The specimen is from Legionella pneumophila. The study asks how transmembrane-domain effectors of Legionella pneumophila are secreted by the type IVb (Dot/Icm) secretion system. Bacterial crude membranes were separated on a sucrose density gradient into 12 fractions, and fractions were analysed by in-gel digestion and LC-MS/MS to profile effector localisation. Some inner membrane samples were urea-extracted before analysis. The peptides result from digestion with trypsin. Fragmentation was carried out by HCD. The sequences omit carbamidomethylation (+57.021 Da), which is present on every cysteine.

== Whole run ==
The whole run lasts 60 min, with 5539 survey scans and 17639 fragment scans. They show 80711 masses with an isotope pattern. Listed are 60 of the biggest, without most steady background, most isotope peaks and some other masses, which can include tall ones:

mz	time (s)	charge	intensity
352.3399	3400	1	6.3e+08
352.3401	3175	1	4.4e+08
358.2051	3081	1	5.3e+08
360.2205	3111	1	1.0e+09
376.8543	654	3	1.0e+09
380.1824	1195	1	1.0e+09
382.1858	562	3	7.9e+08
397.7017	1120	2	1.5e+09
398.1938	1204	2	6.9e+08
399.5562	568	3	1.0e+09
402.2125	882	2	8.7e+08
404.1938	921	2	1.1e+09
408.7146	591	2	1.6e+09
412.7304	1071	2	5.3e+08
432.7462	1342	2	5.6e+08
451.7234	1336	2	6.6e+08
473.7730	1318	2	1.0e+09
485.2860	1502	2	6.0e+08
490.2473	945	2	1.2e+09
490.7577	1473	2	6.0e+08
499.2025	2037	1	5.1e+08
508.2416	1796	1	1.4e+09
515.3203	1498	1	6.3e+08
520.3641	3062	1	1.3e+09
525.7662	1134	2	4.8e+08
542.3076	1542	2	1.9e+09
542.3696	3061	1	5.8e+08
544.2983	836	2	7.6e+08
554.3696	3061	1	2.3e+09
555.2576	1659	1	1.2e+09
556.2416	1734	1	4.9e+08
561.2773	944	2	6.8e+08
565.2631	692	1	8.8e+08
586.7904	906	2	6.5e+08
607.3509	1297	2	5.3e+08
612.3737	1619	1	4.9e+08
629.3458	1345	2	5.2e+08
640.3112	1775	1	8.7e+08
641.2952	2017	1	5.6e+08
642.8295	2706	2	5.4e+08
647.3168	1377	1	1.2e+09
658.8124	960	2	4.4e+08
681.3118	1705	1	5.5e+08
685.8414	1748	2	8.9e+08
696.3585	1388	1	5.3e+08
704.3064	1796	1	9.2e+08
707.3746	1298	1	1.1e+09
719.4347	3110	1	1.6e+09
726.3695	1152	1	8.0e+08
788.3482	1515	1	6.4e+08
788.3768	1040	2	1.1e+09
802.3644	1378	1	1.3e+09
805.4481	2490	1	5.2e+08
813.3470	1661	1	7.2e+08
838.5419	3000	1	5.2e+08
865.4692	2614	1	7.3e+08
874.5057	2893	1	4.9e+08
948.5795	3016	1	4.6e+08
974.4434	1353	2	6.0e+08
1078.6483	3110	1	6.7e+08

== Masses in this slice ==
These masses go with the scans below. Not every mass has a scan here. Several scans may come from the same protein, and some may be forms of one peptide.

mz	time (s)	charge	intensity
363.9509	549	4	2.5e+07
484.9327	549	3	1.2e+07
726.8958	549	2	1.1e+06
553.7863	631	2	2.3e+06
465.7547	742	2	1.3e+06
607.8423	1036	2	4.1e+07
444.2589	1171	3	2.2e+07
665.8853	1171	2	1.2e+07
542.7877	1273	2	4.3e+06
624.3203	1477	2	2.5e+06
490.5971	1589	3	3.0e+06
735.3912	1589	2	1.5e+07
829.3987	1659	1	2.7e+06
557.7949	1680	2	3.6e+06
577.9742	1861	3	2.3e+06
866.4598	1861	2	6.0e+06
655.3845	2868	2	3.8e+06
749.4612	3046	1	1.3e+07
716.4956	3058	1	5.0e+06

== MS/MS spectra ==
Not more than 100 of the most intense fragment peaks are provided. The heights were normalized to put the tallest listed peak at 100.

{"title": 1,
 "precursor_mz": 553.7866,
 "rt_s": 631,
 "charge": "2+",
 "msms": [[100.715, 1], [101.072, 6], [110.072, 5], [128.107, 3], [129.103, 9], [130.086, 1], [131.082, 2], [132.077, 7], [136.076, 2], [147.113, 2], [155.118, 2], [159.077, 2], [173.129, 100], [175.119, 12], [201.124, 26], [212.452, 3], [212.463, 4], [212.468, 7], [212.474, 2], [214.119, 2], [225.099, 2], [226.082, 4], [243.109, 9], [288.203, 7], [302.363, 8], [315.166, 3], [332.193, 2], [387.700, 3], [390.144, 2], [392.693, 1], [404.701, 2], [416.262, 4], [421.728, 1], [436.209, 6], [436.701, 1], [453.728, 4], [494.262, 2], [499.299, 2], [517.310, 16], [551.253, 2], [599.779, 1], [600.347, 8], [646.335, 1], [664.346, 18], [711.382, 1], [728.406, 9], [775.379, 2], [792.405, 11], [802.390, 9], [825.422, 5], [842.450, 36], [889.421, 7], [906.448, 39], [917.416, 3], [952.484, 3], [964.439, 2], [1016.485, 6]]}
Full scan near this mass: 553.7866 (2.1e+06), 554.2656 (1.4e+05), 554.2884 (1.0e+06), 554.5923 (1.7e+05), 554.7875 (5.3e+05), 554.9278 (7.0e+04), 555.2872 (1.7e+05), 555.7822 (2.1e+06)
Peak annotations: 101.072 -> Q immonium | 173.129 -> a2+ | 175.119 -> y1+ | 201.124 -> b2+ | 214.119 -> internal VN | 243.109 -> internal NQ | 288.203 -> y2+ | 315.166 -> b3+ | 387.700 -> y6-H2O++ | 390.144 -> internal NQM[Oxidation] | 416.262 -> y3+ | 421.728 -> y7-CH4SO++ | 453.728 -> y7++ | 494.262 -> y8-H2O++ | 499.299 -> y4-H2O+ | 517.310 -> y4+ | 600.347 -> y5-CH4SO+ | 646.335 -> y5-H2O+ | 664.346 -> y5+ | 728.406 -> y6-CH4SO+ | 775.379 -> y6-NH3+ | 792.405 -> y6+ | 842.450 -> y7-CH4SO+ | 889.421 -> y7-NH3+ | 906.448 -> y7+
Peptide matches:
- TVNQM[Oxidation]TQLR (near certain)

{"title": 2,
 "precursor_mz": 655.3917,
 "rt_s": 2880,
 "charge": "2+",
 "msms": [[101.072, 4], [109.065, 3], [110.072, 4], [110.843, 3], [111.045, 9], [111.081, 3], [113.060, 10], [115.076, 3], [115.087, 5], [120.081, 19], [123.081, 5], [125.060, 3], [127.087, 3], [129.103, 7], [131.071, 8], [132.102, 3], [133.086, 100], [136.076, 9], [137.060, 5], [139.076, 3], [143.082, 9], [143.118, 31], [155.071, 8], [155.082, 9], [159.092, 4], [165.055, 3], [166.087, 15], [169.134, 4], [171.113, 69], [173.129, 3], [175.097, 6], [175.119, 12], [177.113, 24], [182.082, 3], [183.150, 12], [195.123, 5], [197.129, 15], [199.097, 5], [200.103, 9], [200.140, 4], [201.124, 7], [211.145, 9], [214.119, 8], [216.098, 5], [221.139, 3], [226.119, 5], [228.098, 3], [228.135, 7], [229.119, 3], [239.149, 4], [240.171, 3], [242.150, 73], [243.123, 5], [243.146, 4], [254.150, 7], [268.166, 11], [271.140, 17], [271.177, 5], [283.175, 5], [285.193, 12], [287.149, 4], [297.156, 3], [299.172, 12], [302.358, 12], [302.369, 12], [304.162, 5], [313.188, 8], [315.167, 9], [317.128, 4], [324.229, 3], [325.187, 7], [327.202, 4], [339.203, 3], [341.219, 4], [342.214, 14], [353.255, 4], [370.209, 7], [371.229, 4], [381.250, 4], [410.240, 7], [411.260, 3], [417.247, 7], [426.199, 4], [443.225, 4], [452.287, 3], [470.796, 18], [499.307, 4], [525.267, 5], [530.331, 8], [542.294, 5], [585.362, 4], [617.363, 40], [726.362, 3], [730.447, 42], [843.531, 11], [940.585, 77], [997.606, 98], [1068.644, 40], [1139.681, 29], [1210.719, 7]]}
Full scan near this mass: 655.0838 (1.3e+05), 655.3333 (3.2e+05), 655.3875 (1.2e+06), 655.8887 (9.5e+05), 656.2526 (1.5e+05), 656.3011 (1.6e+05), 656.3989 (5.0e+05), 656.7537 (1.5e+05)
Peak annotations: 115.087 -> internal AA-CO | 127.087 -> internal GP-CO | 143.082 -> internal AA | 143.118 -> a2+ | 155.082 -> internal GP | 171.113 -> b2+ | 173.129 -> internal LS-CO | 175.119 -> y1+ | 183.150 -> internal PL-CO | 200.103 -> internal AAG | 201.124 -> internal LS | 211.145 -> internal PL | 214.119 -> internal AAA | 226.119 -> internal AGP | 242.150 -> b3+ | 268.166 -> internal GPL | 271.140 -> internal AAAG | 285.193 -> a4+ | 297.156 -> internal AAGP | 304.162 -> y2+ | 313.188 -> b4+ | 324.229 -> internal PLL | 339.203 -> internal AGPL | 342.214 -> a5+ | 370.209 -> b5+ | 381.250 -> internal GPLL | 411.260 -> internal PLLS | 417.247 -> y3+ | 470.796 -> y8++ | 499.307 -> y9++ | 530.331 -> y4+ | 617.363 -> y5+ | 730.447 -> y6+ | 843.531 -> y7+ | 940.585 -> y8+ | 997.606 -> y9+ | 1068.644 -> y10+ | 1139.681 -> y11+ | 1210.719 -> y12+
Peptide matches:
- VAAAGPLLSLLER (toss-up)
- VAAAGPILSLLER (toss-up)
Mass alone cannot separate the I and L versions.

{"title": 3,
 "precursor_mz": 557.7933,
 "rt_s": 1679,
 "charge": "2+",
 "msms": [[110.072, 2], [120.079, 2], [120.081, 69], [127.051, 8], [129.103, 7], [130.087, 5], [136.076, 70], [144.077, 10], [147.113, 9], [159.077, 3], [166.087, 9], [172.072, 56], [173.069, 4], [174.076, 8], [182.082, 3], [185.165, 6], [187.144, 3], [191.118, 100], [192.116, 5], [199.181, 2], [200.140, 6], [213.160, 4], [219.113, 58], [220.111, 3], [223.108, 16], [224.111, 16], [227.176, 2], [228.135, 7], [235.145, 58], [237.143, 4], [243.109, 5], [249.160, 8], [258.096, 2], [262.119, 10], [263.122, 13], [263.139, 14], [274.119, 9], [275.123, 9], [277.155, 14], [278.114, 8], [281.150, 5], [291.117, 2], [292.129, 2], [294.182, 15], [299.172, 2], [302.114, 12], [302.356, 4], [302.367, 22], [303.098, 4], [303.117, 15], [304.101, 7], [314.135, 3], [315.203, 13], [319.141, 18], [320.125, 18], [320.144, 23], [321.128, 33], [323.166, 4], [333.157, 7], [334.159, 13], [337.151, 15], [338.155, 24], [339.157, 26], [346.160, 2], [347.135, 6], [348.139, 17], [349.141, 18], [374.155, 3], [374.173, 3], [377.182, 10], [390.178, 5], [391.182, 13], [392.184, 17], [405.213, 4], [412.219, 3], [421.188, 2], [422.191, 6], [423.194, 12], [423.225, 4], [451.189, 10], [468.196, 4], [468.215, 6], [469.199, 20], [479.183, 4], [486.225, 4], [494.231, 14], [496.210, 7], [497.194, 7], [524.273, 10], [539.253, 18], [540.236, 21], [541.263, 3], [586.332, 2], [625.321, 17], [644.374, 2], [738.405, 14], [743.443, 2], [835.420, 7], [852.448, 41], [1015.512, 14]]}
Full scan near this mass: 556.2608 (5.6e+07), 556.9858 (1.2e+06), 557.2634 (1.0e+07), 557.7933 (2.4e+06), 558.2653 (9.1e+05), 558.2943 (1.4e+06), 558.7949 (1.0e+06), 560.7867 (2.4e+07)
Peak annotations: 120.081 -> F immonium | 129.103 -> y1-H2O+ | 130.087 -> y1-NH3+ | 136.076 -> Y immonium | 147.113 -> y1+ | 235.145 -> a2+ | 263.139 -> b2+ | 277.155 -> y2-NH3+ | 294.182 -> y2+ | 377.182 -> b3+ | 405.213 -> y3-H2O+ | 423.225 -> y3+ | 524.273 -> y4+ | 625.321 -> y5+ | 738.405 -> y6+ | 835.420 -> y7-NH3+ | 852.448 -> y7+ | 1015.512 -> y8+
Peptide matches:
- VYNLTTEFK (near certain)

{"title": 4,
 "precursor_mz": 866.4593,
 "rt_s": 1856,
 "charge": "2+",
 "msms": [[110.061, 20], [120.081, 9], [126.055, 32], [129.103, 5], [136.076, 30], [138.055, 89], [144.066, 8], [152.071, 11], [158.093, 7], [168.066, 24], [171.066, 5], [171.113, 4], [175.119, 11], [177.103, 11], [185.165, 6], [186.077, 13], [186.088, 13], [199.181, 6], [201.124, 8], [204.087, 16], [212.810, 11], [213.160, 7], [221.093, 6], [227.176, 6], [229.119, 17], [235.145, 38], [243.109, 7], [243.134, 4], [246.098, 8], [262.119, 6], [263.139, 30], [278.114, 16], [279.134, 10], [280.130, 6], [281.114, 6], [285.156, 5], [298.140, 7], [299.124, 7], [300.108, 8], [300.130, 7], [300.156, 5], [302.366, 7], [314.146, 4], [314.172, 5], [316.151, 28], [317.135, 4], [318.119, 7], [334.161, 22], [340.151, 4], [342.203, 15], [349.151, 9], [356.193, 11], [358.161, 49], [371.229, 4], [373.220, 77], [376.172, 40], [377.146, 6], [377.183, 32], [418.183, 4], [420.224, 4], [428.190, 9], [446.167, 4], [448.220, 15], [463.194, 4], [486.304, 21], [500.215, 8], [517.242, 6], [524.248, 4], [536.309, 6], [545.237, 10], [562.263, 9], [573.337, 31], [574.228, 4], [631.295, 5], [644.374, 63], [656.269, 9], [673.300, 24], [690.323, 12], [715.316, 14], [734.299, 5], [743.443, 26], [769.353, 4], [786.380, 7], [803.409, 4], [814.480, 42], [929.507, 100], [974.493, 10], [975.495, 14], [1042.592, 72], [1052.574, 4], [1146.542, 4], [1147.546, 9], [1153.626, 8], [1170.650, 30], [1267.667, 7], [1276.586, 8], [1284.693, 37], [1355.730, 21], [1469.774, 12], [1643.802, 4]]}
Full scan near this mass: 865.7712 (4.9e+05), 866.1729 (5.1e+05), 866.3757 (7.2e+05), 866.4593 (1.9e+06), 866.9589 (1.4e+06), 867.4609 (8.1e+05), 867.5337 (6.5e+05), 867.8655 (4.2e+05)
Peak annotations: 136.076 -> Y immonium | 158.093 -> y1-NH3+ | 171.113 -> internal AV | 175.119 -> y1+ | 186.088 -> internal NA | 201.124 -> internal SL | 229.119 -> internal ID | 235.145 -> a2+ | 243.109 -> internal NQ | 263.139 -> b2+ | 278.114 -> internal YN | 300.130 -> internal NAN | 300.156 -> internal IDA | 314.146 -> internal ANQ | 349.151 -> internal YNA | 356.193 -> y3-NH3+ | 371.229 -> internal VASL | 373.220 -> y3+ | 377.183 -> b3+ | 420.224 -> a4+ | 428.190 -> internal NANQ | 448.220 -> b4+ | 463.194 -> internal YNAN | 486.304 -> y4+ | 545.237 -> b5-NH3+ | 562.263 -> b5+ | 573.337 -> y5+ | 644.374 -> y6+ | 673.300 -> b6-NH3+ | 690.323 -> b6+ | 743.443 -> y7+ | 786.380 -> b7-NH3+ | 803.409 -> b7+ | 814.480 -> y8+ | 929.507 -> y9+ | 1042.592 -> y10+ | 1153.626 -> y11-NH3+ | 1170.650 -> y11+ | 1267.667 -> y12-NH3+ | 1284.693 -> y12+ | 1355.730 -> y13+ | 1469.774 -> y14+
Peptide matches:
- VYNANQIDAVASLPTR (near certain)

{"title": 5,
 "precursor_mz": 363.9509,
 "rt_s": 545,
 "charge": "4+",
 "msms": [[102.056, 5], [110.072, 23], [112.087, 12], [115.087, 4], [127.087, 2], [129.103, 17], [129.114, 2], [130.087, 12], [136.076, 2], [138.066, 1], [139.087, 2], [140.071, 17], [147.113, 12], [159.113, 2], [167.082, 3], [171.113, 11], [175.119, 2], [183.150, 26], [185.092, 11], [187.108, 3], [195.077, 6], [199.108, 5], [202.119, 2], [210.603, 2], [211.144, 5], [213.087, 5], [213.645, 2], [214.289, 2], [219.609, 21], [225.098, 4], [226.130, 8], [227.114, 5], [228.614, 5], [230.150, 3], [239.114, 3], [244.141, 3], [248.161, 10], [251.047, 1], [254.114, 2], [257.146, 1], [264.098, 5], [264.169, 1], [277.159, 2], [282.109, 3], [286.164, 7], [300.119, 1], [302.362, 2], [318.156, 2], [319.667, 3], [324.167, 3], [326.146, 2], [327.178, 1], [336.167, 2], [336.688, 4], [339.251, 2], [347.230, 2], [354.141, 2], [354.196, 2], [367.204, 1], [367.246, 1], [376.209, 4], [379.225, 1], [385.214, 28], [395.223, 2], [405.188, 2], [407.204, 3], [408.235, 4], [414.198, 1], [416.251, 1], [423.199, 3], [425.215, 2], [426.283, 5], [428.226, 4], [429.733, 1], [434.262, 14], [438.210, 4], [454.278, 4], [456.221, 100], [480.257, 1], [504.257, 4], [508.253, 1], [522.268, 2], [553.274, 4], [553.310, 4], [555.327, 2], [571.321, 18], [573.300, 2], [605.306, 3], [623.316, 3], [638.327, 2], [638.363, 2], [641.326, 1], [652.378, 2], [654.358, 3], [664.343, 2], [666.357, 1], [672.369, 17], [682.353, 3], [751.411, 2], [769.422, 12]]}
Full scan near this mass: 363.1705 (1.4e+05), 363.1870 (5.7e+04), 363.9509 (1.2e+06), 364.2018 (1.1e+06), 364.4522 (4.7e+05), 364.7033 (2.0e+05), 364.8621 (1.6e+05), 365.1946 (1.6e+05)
Peak annotations: 102.056 -> a1+ | 110.072 -> H immonium | 112.087 -> R-NH3 immonium | 129.103 -> y1-H2O+ | 129.114 -> R immonium | 130.087 -> y1-NH3+ | 147.113 -> y1+ | 159.113 -> internal SV-CO | 171.113 -> internal PT-CO | 183.150 -> internal PL-CO | 187.108 -> internal SV | 199.108 -> internal PT | 211.144 -> internal PL | 213.087 -> b2-H2O+ | 225.098 -> internal HS | 226.130 -> internal SR-H2O | 228.614 -> b4-H2O++ | 230.150 -> y2-H2O+ | 239.114 -> internal TH | 244.141 -> internal SR | 248.161 -> y2+ | 257.146 -> y7+++ | 277.159 -> y5-H2O++ | 286.164 -> y5++ | 300.119 -> b3-H2O+ | 318.156 -> internal PTH-H2O | 324.167 -> internal HSV | 326.146 -> internal THS | 336.167 -> internal PTH | 336.688 -> y6++ | 347.230 -> y3+ | 367.246 -> internal RPL | 376.209 -> y7-H2O++ | 379.225 -> y10+++ | 385.214 -> y7++ | 408.235 -> y11+++ | 416.251 -> y4-H2O+ | 423.199 -> internal PTHS | 425.215 -> internal THSV | 434.262 -> y4+ | 454.278 -> internal SRPL | 456.221 -> b4-H2O+ | 522.268 -> internal PTHSV | 553.274 -> b5-H2O+ | 553.310 -> y5-H2O+ | 571.321 -> y5+ | 623.316 -> internal PTHSVT | 654.358 -> y6-H2O+ | 666.357 -> b6-H2O+ | 672.369 -> y6+ | 751.411 -> y7-H2O+ | 769.422 -> y7+
Peptide matches:
- ETSRPLPTHSVTK (near certain)

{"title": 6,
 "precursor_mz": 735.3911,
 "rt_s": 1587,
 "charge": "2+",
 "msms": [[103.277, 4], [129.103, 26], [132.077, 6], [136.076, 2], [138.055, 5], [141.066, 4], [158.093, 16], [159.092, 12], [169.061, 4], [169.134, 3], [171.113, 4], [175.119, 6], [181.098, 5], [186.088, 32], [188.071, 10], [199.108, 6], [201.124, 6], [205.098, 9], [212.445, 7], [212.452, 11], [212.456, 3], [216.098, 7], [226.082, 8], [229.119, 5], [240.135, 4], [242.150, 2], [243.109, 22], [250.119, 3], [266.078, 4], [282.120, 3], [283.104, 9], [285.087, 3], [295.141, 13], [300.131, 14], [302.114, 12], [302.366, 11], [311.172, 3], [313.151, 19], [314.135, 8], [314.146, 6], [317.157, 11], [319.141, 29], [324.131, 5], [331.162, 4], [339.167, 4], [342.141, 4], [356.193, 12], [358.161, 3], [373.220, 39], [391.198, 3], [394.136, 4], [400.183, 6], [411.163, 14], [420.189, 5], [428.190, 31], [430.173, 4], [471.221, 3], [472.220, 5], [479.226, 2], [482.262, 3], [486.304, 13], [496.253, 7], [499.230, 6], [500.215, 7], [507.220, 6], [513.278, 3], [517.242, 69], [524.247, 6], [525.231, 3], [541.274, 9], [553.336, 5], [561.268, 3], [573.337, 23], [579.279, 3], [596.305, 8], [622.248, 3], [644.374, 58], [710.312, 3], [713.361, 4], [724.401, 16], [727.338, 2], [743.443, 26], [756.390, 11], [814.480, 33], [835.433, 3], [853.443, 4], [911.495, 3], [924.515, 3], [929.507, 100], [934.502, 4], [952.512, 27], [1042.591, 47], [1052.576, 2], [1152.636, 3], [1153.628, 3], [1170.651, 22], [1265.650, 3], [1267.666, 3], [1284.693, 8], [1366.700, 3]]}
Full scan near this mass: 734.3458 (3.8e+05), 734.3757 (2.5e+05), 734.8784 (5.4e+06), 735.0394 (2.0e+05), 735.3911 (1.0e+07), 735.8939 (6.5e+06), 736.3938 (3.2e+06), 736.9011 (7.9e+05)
Compared with scan 4, the neutral mass is about 262.14 Da lighter. Recurring here: that scan's y5+, y6+, y7+, y8+, y9+, y10+, y11+ and y12+. Shifted by that mass: scan 4's b4+ to 186.088 (b2+ here), b5+ to 300.131 (b3+ here), b6+ to 428.190 (b4+ here), b7+ to 541.274 (b5+ here).
Peak annotations: 158.093 -> a2+ | 169.061 -> b2-NH3+ | 171.113 -> internal AV | 175.119 -> y1+ | 181.098 -> internal PT-H2O | 186.088 -> b2+ | 199.108 -> internal PT | 201.124 -> internal SL | 229.119 -> internal ID | 242.150 -> internal QI | 243.109 -> internal NQ | 282.120 -> b3-H2O+ | 283.104 -> b3-NH3+ | 300.131 -> b3+ | 314.146 -> internal ANQ | 356.193 -> y3-NH3+ | 373.220 -> y3+ | 411.163 -> b4-NH3+ | 428.190 -> b4+ | 471.221 -> internal NQID | 486.304 -> y4+ | 513.278 -> a5+ | 524.247 -> b5-NH3+ | 541.274 -> b5+ | 573.337 -> y5+ | 644.374 -> y6+ | 710.312 -> b7-NH3+ | 727.338 -> b7+ | 743.443 -> y7+ | 814.480 -> y8+ | 911.495 -> y9-H2O+ | 929.507 -> y9+ | 1042.591 -> y10+ | 1152.636 -> y11-H2O+ | 1153.628 -> y11-NH3+ | 1170.651 -> y11+ | 1267.666 -> y12-NH3+ | 1284.693 -> y12+
Peptide matches:
- NANQIDAVASLPTR (near certain)

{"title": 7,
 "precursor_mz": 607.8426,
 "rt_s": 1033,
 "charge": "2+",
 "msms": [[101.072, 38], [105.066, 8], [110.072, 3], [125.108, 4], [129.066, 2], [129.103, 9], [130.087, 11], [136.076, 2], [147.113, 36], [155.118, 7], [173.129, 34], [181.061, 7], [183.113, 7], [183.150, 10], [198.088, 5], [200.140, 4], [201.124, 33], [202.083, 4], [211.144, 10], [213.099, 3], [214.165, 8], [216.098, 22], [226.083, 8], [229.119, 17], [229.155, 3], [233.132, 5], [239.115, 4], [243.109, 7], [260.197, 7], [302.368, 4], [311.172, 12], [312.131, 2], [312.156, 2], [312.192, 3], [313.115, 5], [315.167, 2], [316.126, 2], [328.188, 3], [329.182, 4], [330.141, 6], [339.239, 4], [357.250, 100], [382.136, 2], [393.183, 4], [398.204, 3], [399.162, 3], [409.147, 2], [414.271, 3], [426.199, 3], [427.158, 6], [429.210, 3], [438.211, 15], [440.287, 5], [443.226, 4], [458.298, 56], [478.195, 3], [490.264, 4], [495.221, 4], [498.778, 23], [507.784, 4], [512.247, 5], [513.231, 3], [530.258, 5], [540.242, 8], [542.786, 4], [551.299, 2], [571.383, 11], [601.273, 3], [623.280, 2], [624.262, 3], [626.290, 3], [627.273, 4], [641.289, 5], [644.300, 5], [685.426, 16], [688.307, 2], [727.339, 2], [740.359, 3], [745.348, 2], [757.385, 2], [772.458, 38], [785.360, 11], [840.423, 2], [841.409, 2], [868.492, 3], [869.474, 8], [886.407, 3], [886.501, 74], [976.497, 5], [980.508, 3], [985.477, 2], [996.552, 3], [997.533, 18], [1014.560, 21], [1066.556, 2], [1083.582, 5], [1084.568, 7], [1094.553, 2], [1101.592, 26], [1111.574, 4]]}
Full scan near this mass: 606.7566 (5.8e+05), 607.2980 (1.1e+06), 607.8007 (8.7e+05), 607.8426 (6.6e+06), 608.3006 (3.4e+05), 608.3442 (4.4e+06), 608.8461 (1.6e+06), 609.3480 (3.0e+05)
Peak annotations: 101.072 -> Q immonium | 129.103 -> y1-H2O+ | 130.087 -> y1-NH3+ | 147.113 -> y1+ | 173.129 -> a2+ | 183.113 -> b2-H2O+ | 183.150 -> internal PI-CO | 198.088 -> internal SQ-H2O | 201.124 -> b2+ | 202.083 -> internal NS | 211.144 -> internal PI | 216.098 -> internal SQ | 243.109 -> internal QN | 260.197 -> y2+ | 311.172 -> b3-H2O+ | 312.131 -> internal SQN-H2O | 312.156 -> b3-NH3+ | 312.192 -> internal ITP | 315.167 -> internal SNI | 316.126 -> internal NSN | 329.182 -> b3+ | 330.141 -> internal SQN | 339.239 -> y3-H2O+ | 357.250 -> y3+ | 426.199 -> b4-NH3+ | 429.210 -> internal NSNI | 440.287 -> y4-H2O+ | 443.226 -> b4+ | 458.298 -> y4+ | 498.778 -> y9-H2O++ | 507.784 -> y9++ | 512.247 -> b5-H2O+ | 513.231 -> b5-NH3+ | 530.258 -> b5+ | 542.786 -> y10-NH3++ | 551.299 -> y10++ | 571.383 -> y5+ | 626.290 -> b6-H2O+ | 627.273 -> b6-NH3+ | 644.300 -> b6+ | 685.426 -> y6+ | 740.359 -> b7-NH3+ | 757.385 -> b7+ | 772.458 -> y7+ | 840.423 -> b8-H2O+ | 841.409 -> b8-NH3+ | 868.492 -> y8-H2O+ | 869.474 -> y8-NH3+ | 886.501 -> y8+ | 996.552 -> y9-H2O+ | 997.533 -> y9-NH3+ | 1014.560 -> y9+ | 1083.582 -> y10-H2O+ | 1084.568 -> y10-NH3+ | 1101.592 -> y10+
Peptide matches:
- LSQNSNITPIK (near certain)

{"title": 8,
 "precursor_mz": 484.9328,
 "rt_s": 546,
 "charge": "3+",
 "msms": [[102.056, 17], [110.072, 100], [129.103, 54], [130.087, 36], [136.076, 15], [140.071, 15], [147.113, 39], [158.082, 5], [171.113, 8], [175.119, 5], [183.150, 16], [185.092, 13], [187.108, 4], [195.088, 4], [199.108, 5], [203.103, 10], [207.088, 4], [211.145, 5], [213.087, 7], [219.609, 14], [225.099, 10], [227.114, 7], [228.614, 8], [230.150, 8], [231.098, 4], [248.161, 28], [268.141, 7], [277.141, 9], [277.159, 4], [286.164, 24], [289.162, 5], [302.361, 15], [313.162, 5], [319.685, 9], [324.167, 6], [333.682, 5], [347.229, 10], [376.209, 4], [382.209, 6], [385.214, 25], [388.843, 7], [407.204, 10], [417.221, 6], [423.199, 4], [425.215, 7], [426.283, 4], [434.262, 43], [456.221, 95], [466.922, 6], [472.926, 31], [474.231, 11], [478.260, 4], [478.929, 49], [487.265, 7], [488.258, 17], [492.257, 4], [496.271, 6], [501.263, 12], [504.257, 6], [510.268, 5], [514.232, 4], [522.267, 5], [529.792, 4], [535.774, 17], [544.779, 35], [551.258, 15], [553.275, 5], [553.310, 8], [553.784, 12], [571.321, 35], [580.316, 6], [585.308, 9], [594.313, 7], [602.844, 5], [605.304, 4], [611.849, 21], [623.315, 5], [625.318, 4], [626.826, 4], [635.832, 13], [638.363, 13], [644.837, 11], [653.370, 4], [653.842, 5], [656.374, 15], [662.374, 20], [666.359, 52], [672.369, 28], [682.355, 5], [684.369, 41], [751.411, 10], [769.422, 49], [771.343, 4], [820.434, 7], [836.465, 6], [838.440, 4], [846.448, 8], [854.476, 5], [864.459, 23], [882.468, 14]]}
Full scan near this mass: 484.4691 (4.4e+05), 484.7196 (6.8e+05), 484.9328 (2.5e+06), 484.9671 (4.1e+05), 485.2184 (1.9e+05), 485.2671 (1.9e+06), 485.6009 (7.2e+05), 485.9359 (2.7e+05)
Same neutral mass as scan 5, at another charge and at about the same time. Recurring here: that scan's y2+, y3+, y4+, y5+, y5++, y6+, y7+ and y7++.
Peak annotations: 102.056 -> a1+ | 110.072 -> H immonium | 129.103 -> y1-H2O+ | 130.087 -> y1-NH3+ | 147.113 -> y1+ | 171.113 -> internal PT-CO | 183.150 -> internal PL-CO | 187.108 -> internal SV | 199.108 -> internal PT | 203.103 -> a2+ | 207.088 -> internal HS-H2O | 211.145 -> internal PL | 213.087 -> b2-H2O+ | 225.099 -> internal HS | 228.614 -> b4-H2O++ | 230.150 -> y2-H2O+ | 231.098 -> b2+ | 248.161 -> y2+ | 277.141 -> b5-H2O++ | 277.159 -> y5-H2O++ | 286.164 -> y5++ | 324.167 -> internal HSV | 333.682 -> b6-H2O++ | 347.229 -> y3+ | 376.209 -> y7-H2O++ | 382.209 -> b7-H2O++ | 385.214 -> y7++ | 423.199 -> internal PTHS | 425.215 -> internal THSV | 434.262 -> y4+ | 456.221 -> b4-H2O+ | 474.231 -> b4+ | 478.929 -> parent-H2O+++ | 501.263 -> b9-H2O++ | 510.268 -> b9++ | 522.267 -> internal PTHSV | 544.779 -> b10-H2O++ | 553.275 -> b5-H2O+ | 553.310 -> y5-H2O+ | 553.784 -> b10++ | 571.321 -> y5+ | 594.313 -> b11-H2O++ | 602.844 -> y11-H2O++ | 611.849 -> y11++ | 623.315 -> internal PTHSVT | 644.837 -> b12-H2O++ | 653.370 -> y12-H2O++ | 653.842 -> b12++ | 656.374 -> a6+ | 662.374 -> y12++ | 666.359 -> b6-H2O+ | 672.369 -> y6+ | 684.369 -> b6+ | 751.411 -> y7-H2O+ | 769.422 -> y7+ | 854.476 -> a8+ | 864.459 -> b8-H2O+ | 882.468 -> b8+
Peptide matches:
- ETSRPLPTHSVTK (near certain)

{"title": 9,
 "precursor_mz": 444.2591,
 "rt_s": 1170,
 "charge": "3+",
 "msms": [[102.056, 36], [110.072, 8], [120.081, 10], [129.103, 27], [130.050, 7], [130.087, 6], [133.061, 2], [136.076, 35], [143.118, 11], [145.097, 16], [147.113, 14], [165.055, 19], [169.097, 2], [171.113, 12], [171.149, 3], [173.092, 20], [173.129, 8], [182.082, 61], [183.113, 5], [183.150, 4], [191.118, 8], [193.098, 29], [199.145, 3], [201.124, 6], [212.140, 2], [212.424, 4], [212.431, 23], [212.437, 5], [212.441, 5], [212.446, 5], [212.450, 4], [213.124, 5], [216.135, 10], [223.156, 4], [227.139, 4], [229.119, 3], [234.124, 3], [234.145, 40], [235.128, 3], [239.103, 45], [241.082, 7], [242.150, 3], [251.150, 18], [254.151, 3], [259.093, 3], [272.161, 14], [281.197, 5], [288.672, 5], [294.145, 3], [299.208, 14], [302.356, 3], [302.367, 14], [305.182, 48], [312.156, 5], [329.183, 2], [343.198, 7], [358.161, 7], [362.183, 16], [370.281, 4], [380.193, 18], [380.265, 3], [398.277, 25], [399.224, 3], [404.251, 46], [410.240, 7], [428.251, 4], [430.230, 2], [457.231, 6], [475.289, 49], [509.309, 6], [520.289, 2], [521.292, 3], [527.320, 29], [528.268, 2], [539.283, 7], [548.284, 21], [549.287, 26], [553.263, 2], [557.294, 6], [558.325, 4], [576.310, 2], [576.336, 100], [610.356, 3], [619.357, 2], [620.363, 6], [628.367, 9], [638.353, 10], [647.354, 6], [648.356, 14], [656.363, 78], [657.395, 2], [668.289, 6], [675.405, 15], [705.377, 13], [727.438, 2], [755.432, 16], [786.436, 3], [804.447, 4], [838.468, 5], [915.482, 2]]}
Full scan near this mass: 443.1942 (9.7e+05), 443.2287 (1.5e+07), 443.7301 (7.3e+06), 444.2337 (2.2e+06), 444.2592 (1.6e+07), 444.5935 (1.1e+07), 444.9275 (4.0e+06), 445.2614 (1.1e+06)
Peak annotations: 102.056 -> E immonium | 129.103 -> y1-H2O+ | 130.087 -> y1-NH3+ | 143.118 -> internal AV-CO | 145.097 -> internal TA-CO | 147.113 -> y1+ | 171.113 -> internal AV | 171.149 -> internal VV-CO | 173.092 -> internal TA | 173.129 -> internal VT-CO | 183.113 -> b2-NH3+ | 199.145 -> internal VV | 201.124 -> internal VT | 216.135 -> y2-H2O+ | 229.119 -> internal VE | 234.145 -> y2+ | 241.082 -> internal EE-H2O | 242.150 -> internal AVA | 254.151 -> internal VTA-H2O | 259.093 -> internal EE | 272.161 -> internal VTA | 281.197 -> b3-H2O+ | 288.672 -> y6++ | 299.208 -> b3+ | 305.182 -> y3+ | 329.183 -> internal AVAS | 343.198 -> internal TAVA | 358.161 -> internal VEE | 370.281 -> a4+ | 380.265 -> b4-H2O+ | 398.277 -> b4+ | 399.224 -> internal AVVE | 404.251 -> y4+ | 457.231 -> internal VVEE | 475.289 -> y5+ | 509.309 -> b5-H2O+ | 527.320 -> b5+ | 558.325 -> y6-H2O+ | 576.336 -> y6+ | 628.367 -> a6+ | 638.353 -> b6-H2O+ | 656.363 -> b6+ | 657.395 -> y7-H2O+ | 675.405 -> y7+ | 727.438 -> a7+ | 755.432 -> b7+ | 786.436 -> y8-H2O+ | 804.447 -> y8+ | 838.468 -> b8-H2O+ | 915.482 -> y9-H2O+
Peptide matches:
- KAVVEEVTAVASK (near certain)

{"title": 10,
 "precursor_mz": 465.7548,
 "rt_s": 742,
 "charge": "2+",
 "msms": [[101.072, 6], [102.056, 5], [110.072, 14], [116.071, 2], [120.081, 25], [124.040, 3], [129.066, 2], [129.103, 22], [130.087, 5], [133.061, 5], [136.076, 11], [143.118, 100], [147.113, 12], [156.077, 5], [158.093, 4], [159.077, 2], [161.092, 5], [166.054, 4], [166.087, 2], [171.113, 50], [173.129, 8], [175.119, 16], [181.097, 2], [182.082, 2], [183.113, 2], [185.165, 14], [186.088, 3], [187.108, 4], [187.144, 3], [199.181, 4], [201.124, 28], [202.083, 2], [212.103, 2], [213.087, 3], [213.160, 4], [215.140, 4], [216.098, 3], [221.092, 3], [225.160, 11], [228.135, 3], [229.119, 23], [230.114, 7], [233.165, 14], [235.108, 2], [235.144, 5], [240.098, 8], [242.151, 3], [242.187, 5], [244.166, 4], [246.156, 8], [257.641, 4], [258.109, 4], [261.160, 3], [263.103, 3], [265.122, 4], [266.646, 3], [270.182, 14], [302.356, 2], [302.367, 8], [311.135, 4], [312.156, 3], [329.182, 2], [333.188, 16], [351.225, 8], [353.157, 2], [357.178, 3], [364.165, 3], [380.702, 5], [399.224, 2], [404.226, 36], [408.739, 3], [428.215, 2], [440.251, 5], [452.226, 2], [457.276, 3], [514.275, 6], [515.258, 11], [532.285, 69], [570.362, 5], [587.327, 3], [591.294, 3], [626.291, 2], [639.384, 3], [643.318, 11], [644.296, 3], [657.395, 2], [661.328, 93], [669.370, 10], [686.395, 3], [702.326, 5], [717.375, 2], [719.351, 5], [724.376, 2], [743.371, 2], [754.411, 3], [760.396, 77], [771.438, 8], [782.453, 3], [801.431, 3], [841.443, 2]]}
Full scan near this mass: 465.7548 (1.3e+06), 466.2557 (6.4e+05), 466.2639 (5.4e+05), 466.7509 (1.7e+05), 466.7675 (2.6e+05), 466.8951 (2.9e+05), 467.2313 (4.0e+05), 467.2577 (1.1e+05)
Peak annotations: 101.072 -> Q immonium | 102.056 -> E immonium | 143.118 -> a2+ | 158.093 -> y1-NH3+ | 159.077 -> internal AS | 171.113 -> b2+ | 175.119 -> y1+ | 185.165 -> internal IV-CO | 201.124 -> internal VE-CO | 212.103 -> internal ASA-H2O | 213.160 -> internal IV | 229.119 -> internal VE | 230.114 -> internal ASA | 240.098 -> internal EQ-H2O | 242.187 -> a3+ | 246.156 -> y2+ | 257.641 -> y5-H2O++ | 258.109 -> internal EQ | 266.646 -> y5++ | 270.182 -> b3+ | 333.188 -> y3+ | 357.178 -> internal VEQ | 380.702 -> y7++ | 399.224 -> b4+ | 404.226 -> y4+ | 428.215 -> internal VEQA | 514.275 -> y5-H2O+ | 515.258 -> y5-NH3+ | 532.285 -> y5+ | 643.318 -> y6-H2O+ | 644.296 -> y6-NH3+ | 661.328 -> y6+ | 743.371 -> y7-NH3+ | 760.396 -> y7+
Peptide matches:
- GIVEQASAR (near certain)

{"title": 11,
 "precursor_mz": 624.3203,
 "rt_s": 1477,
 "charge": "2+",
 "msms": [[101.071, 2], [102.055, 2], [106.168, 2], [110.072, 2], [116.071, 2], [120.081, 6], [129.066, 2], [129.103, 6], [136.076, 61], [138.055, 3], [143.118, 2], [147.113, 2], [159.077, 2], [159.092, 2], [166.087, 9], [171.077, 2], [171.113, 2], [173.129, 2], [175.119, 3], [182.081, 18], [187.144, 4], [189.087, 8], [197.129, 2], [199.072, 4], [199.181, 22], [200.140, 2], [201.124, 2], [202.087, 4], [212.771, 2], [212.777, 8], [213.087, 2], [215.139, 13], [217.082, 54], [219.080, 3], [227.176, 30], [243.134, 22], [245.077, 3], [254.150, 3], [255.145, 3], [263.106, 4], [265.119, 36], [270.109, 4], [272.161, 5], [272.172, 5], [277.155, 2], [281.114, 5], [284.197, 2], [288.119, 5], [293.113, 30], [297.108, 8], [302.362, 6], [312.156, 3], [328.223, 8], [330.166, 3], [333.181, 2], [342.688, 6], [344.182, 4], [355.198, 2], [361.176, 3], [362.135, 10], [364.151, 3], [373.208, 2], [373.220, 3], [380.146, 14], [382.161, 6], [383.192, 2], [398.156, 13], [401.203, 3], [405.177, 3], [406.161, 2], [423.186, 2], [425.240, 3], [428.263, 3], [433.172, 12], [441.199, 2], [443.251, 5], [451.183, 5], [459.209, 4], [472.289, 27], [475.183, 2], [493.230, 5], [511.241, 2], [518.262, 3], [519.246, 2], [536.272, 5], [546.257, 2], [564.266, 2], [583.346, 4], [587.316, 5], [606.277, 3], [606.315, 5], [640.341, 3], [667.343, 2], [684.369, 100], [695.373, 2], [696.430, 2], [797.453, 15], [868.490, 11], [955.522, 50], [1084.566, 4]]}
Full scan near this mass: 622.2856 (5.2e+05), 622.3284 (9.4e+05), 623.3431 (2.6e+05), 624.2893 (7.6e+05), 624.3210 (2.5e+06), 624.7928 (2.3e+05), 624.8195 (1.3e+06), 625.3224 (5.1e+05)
Peak annotations: 102.055 -> E immonium | 136.076 -> Y immonium | 159.077 -> internal SA | 173.129 -> internal VT-CO | 175.119 -> y1+ | 189.087 -> internal ES-CO | 199.072 -> internal ES-H2O | 201.124 -> internal VT | 213.087 -> internal PD | 217.082 -> internal ES | 254.150 -> internal SAL-H2O | 255.145 -> y2-NH3+ | 265.119 -> a2+ | 270.109 -> internal ESA-H2O | 272.161 -> internal SAL | 272.172 -> y2+ | 288.119 -> internal ESA | 293.113 -> b2+ | 312.156 -> internal PDV | 342.688 -> y6++ | 362.135 -> b3-H2O+ | 373.220 -> y3+ | 380.146 -> b3+ | 401.203 -> internal ESAL | 423.186 -> a4+ | 425.240 -> internal LPDV | 433.172 -> b4-H2O+ | 451.183 -> b4+ | 472.289 -> y4+ | 536.272 -> a5+ | 546.257 -> b5-H2O+ | 564.266 -> b5+ | 587.316 -> y5+ | 667.343 -> y6-NH3+ | 684.369 -> y6+ | 797.453 -> y7+ | 868.490 -> y8+ | 955.522 -> y9+ | 1084.566 -> y10+
Peptide matches:
- YESALPDVTPR (near certain)

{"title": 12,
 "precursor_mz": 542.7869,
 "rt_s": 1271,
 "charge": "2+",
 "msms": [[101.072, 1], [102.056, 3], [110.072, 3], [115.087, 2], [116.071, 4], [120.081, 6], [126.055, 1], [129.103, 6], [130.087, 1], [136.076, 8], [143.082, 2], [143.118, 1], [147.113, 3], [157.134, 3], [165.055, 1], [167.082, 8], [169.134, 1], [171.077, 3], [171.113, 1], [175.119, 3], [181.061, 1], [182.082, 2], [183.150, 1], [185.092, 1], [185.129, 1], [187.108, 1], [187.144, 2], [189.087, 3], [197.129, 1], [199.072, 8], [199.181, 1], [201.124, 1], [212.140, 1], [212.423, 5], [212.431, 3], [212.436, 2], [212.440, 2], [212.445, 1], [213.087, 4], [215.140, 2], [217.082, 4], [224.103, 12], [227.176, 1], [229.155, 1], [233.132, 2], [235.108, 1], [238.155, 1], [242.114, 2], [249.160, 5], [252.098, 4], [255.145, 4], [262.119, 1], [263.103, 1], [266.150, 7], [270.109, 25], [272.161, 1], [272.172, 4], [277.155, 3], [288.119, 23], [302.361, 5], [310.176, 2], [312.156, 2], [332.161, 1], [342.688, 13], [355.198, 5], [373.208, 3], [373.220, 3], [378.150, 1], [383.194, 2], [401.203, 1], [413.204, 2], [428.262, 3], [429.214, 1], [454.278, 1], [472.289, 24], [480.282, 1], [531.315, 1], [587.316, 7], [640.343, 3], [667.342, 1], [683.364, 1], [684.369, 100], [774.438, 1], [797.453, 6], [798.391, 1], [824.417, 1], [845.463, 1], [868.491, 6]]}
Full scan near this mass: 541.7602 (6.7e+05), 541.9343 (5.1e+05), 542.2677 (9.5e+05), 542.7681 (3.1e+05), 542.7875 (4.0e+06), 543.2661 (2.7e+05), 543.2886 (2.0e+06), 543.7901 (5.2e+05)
Relative to scan 11, the neutral mass is about 163.07 Da lighter. Recurring here: scan 11's y2+, y3+, y4+, y5+, y6+, y6++, y7+ and y8+. Moved by the same mass: scan 11's b3+ to 217.082 (b2+ here), b4+ to 288.119 (b3+ here), b5+ to 401.203 (b4+ here).
Peak annotations: 102.056 -> a1+ | 157.134 -> internal AL-CO | 175.119 -> y1+ | 185.092 -> internal PD-CO | 185.129 -> internal AL | 189.087 -> a2+ | 199.072 -> b2-H2O+ | 201.124 -> internal VT | 213.087 -> internal PD | 217.082 -> b2+ | 255.145 -> y2-NH3+ | 270.109 -> b3-H2O+ | 272.161 -> internal SAL | 272.172 -> y2+ | 288.119 -> b3+ | 312.156 -> internal PDV | 342.688 -> y6++ | 373.208 -> a4+ | 373.220 -> y3+ | 383.194 -> b4-H2O+ | 401.203 -> b4+ | 413.204 -> internal PDVT | 454.278 -> y4-H2O+ | 472.289 -> y4+ | 587.316 -> y5+ | 667.342 -> y6-NH3+ | 684.369 -> y6+ | 797.453 -> y7+ | 868.491 -> y8+
Peptide matches:
- ESALPDVTPR (near certain)

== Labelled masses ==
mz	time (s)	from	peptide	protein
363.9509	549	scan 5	ETSRPLPTHSVTK	Outer membrane beta-barrel protein (A0AAN5PDM5)
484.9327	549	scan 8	ETSRPLPTHSVTK	Outer membrane beta-barrel protein (A0AAN5PDM5)
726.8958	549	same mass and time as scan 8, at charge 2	ETSRPLPTHSVTK	Outer membrane beta-barrel protein (A0AAN5PDM5)
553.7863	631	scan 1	TVNQM[Oxidation]TQLR	rplJ
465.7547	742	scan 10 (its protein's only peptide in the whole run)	GIVEQASAR	Adenylate/guanylate cyclase domain-containing protein (A0AAN5PLJ1) (rests on one peptide)
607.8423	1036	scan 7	LSQNSNITPIK	Outer membrane beta-barrel protein (A0AAN5PDM5)
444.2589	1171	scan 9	KAVVEEVTAVASK	rplJ
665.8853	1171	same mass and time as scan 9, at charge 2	KAVVEEVTAVASK	rplJ
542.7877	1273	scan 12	ESALPDVTPR	Outer membrane beta-barrel protein (A0AAN5PDM5)
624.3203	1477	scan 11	YESALPDVTPR	Outer membrane beta-barrel protein (A0AAN5PDM5)
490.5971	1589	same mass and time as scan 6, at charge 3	NANQIDAVASLPTR	rplJ
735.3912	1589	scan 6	NANQIDAVASLPTR	rplJ
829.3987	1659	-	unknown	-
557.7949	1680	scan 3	VYNLTTEFK	DotU family type IV/VI secretion system protein (A0A2S6F5V5)
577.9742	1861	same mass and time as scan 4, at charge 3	VYNANQIDAVASLPTR	rplJ
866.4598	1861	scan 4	VYNANQIDAVASLPTR	rplJ
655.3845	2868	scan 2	VAAAGPLLSLLER (I or L uncertain)	DotU family type IV/VI secretion system protein (A0A2S6F5V5)
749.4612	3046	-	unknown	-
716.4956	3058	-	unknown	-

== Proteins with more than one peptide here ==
- Scans 1, 4, 6 and 9: 4 peptides of Large ribosomal subunit protein uL10 (rplJ, Q5ZYQ2). These scans cover residues 9-21, 34-42 and 117-132 of its 177 residues.
- Scans 2 and 3: 2 peptides of DotU family type IV/VI secretion system protein (C3928_02970, A0A2S6F5V5). These scans cover residues 42-54 and 114-122 of its 261 residues.
- Scans 5, 7, 8, 11 and 12: 4 peptides of Outer membrane beta-barrel protein (JBJ86_02020, A0AAN5PDM5). These scans cover residues 117-127, 148-160 and 302-312 of its 389 residues.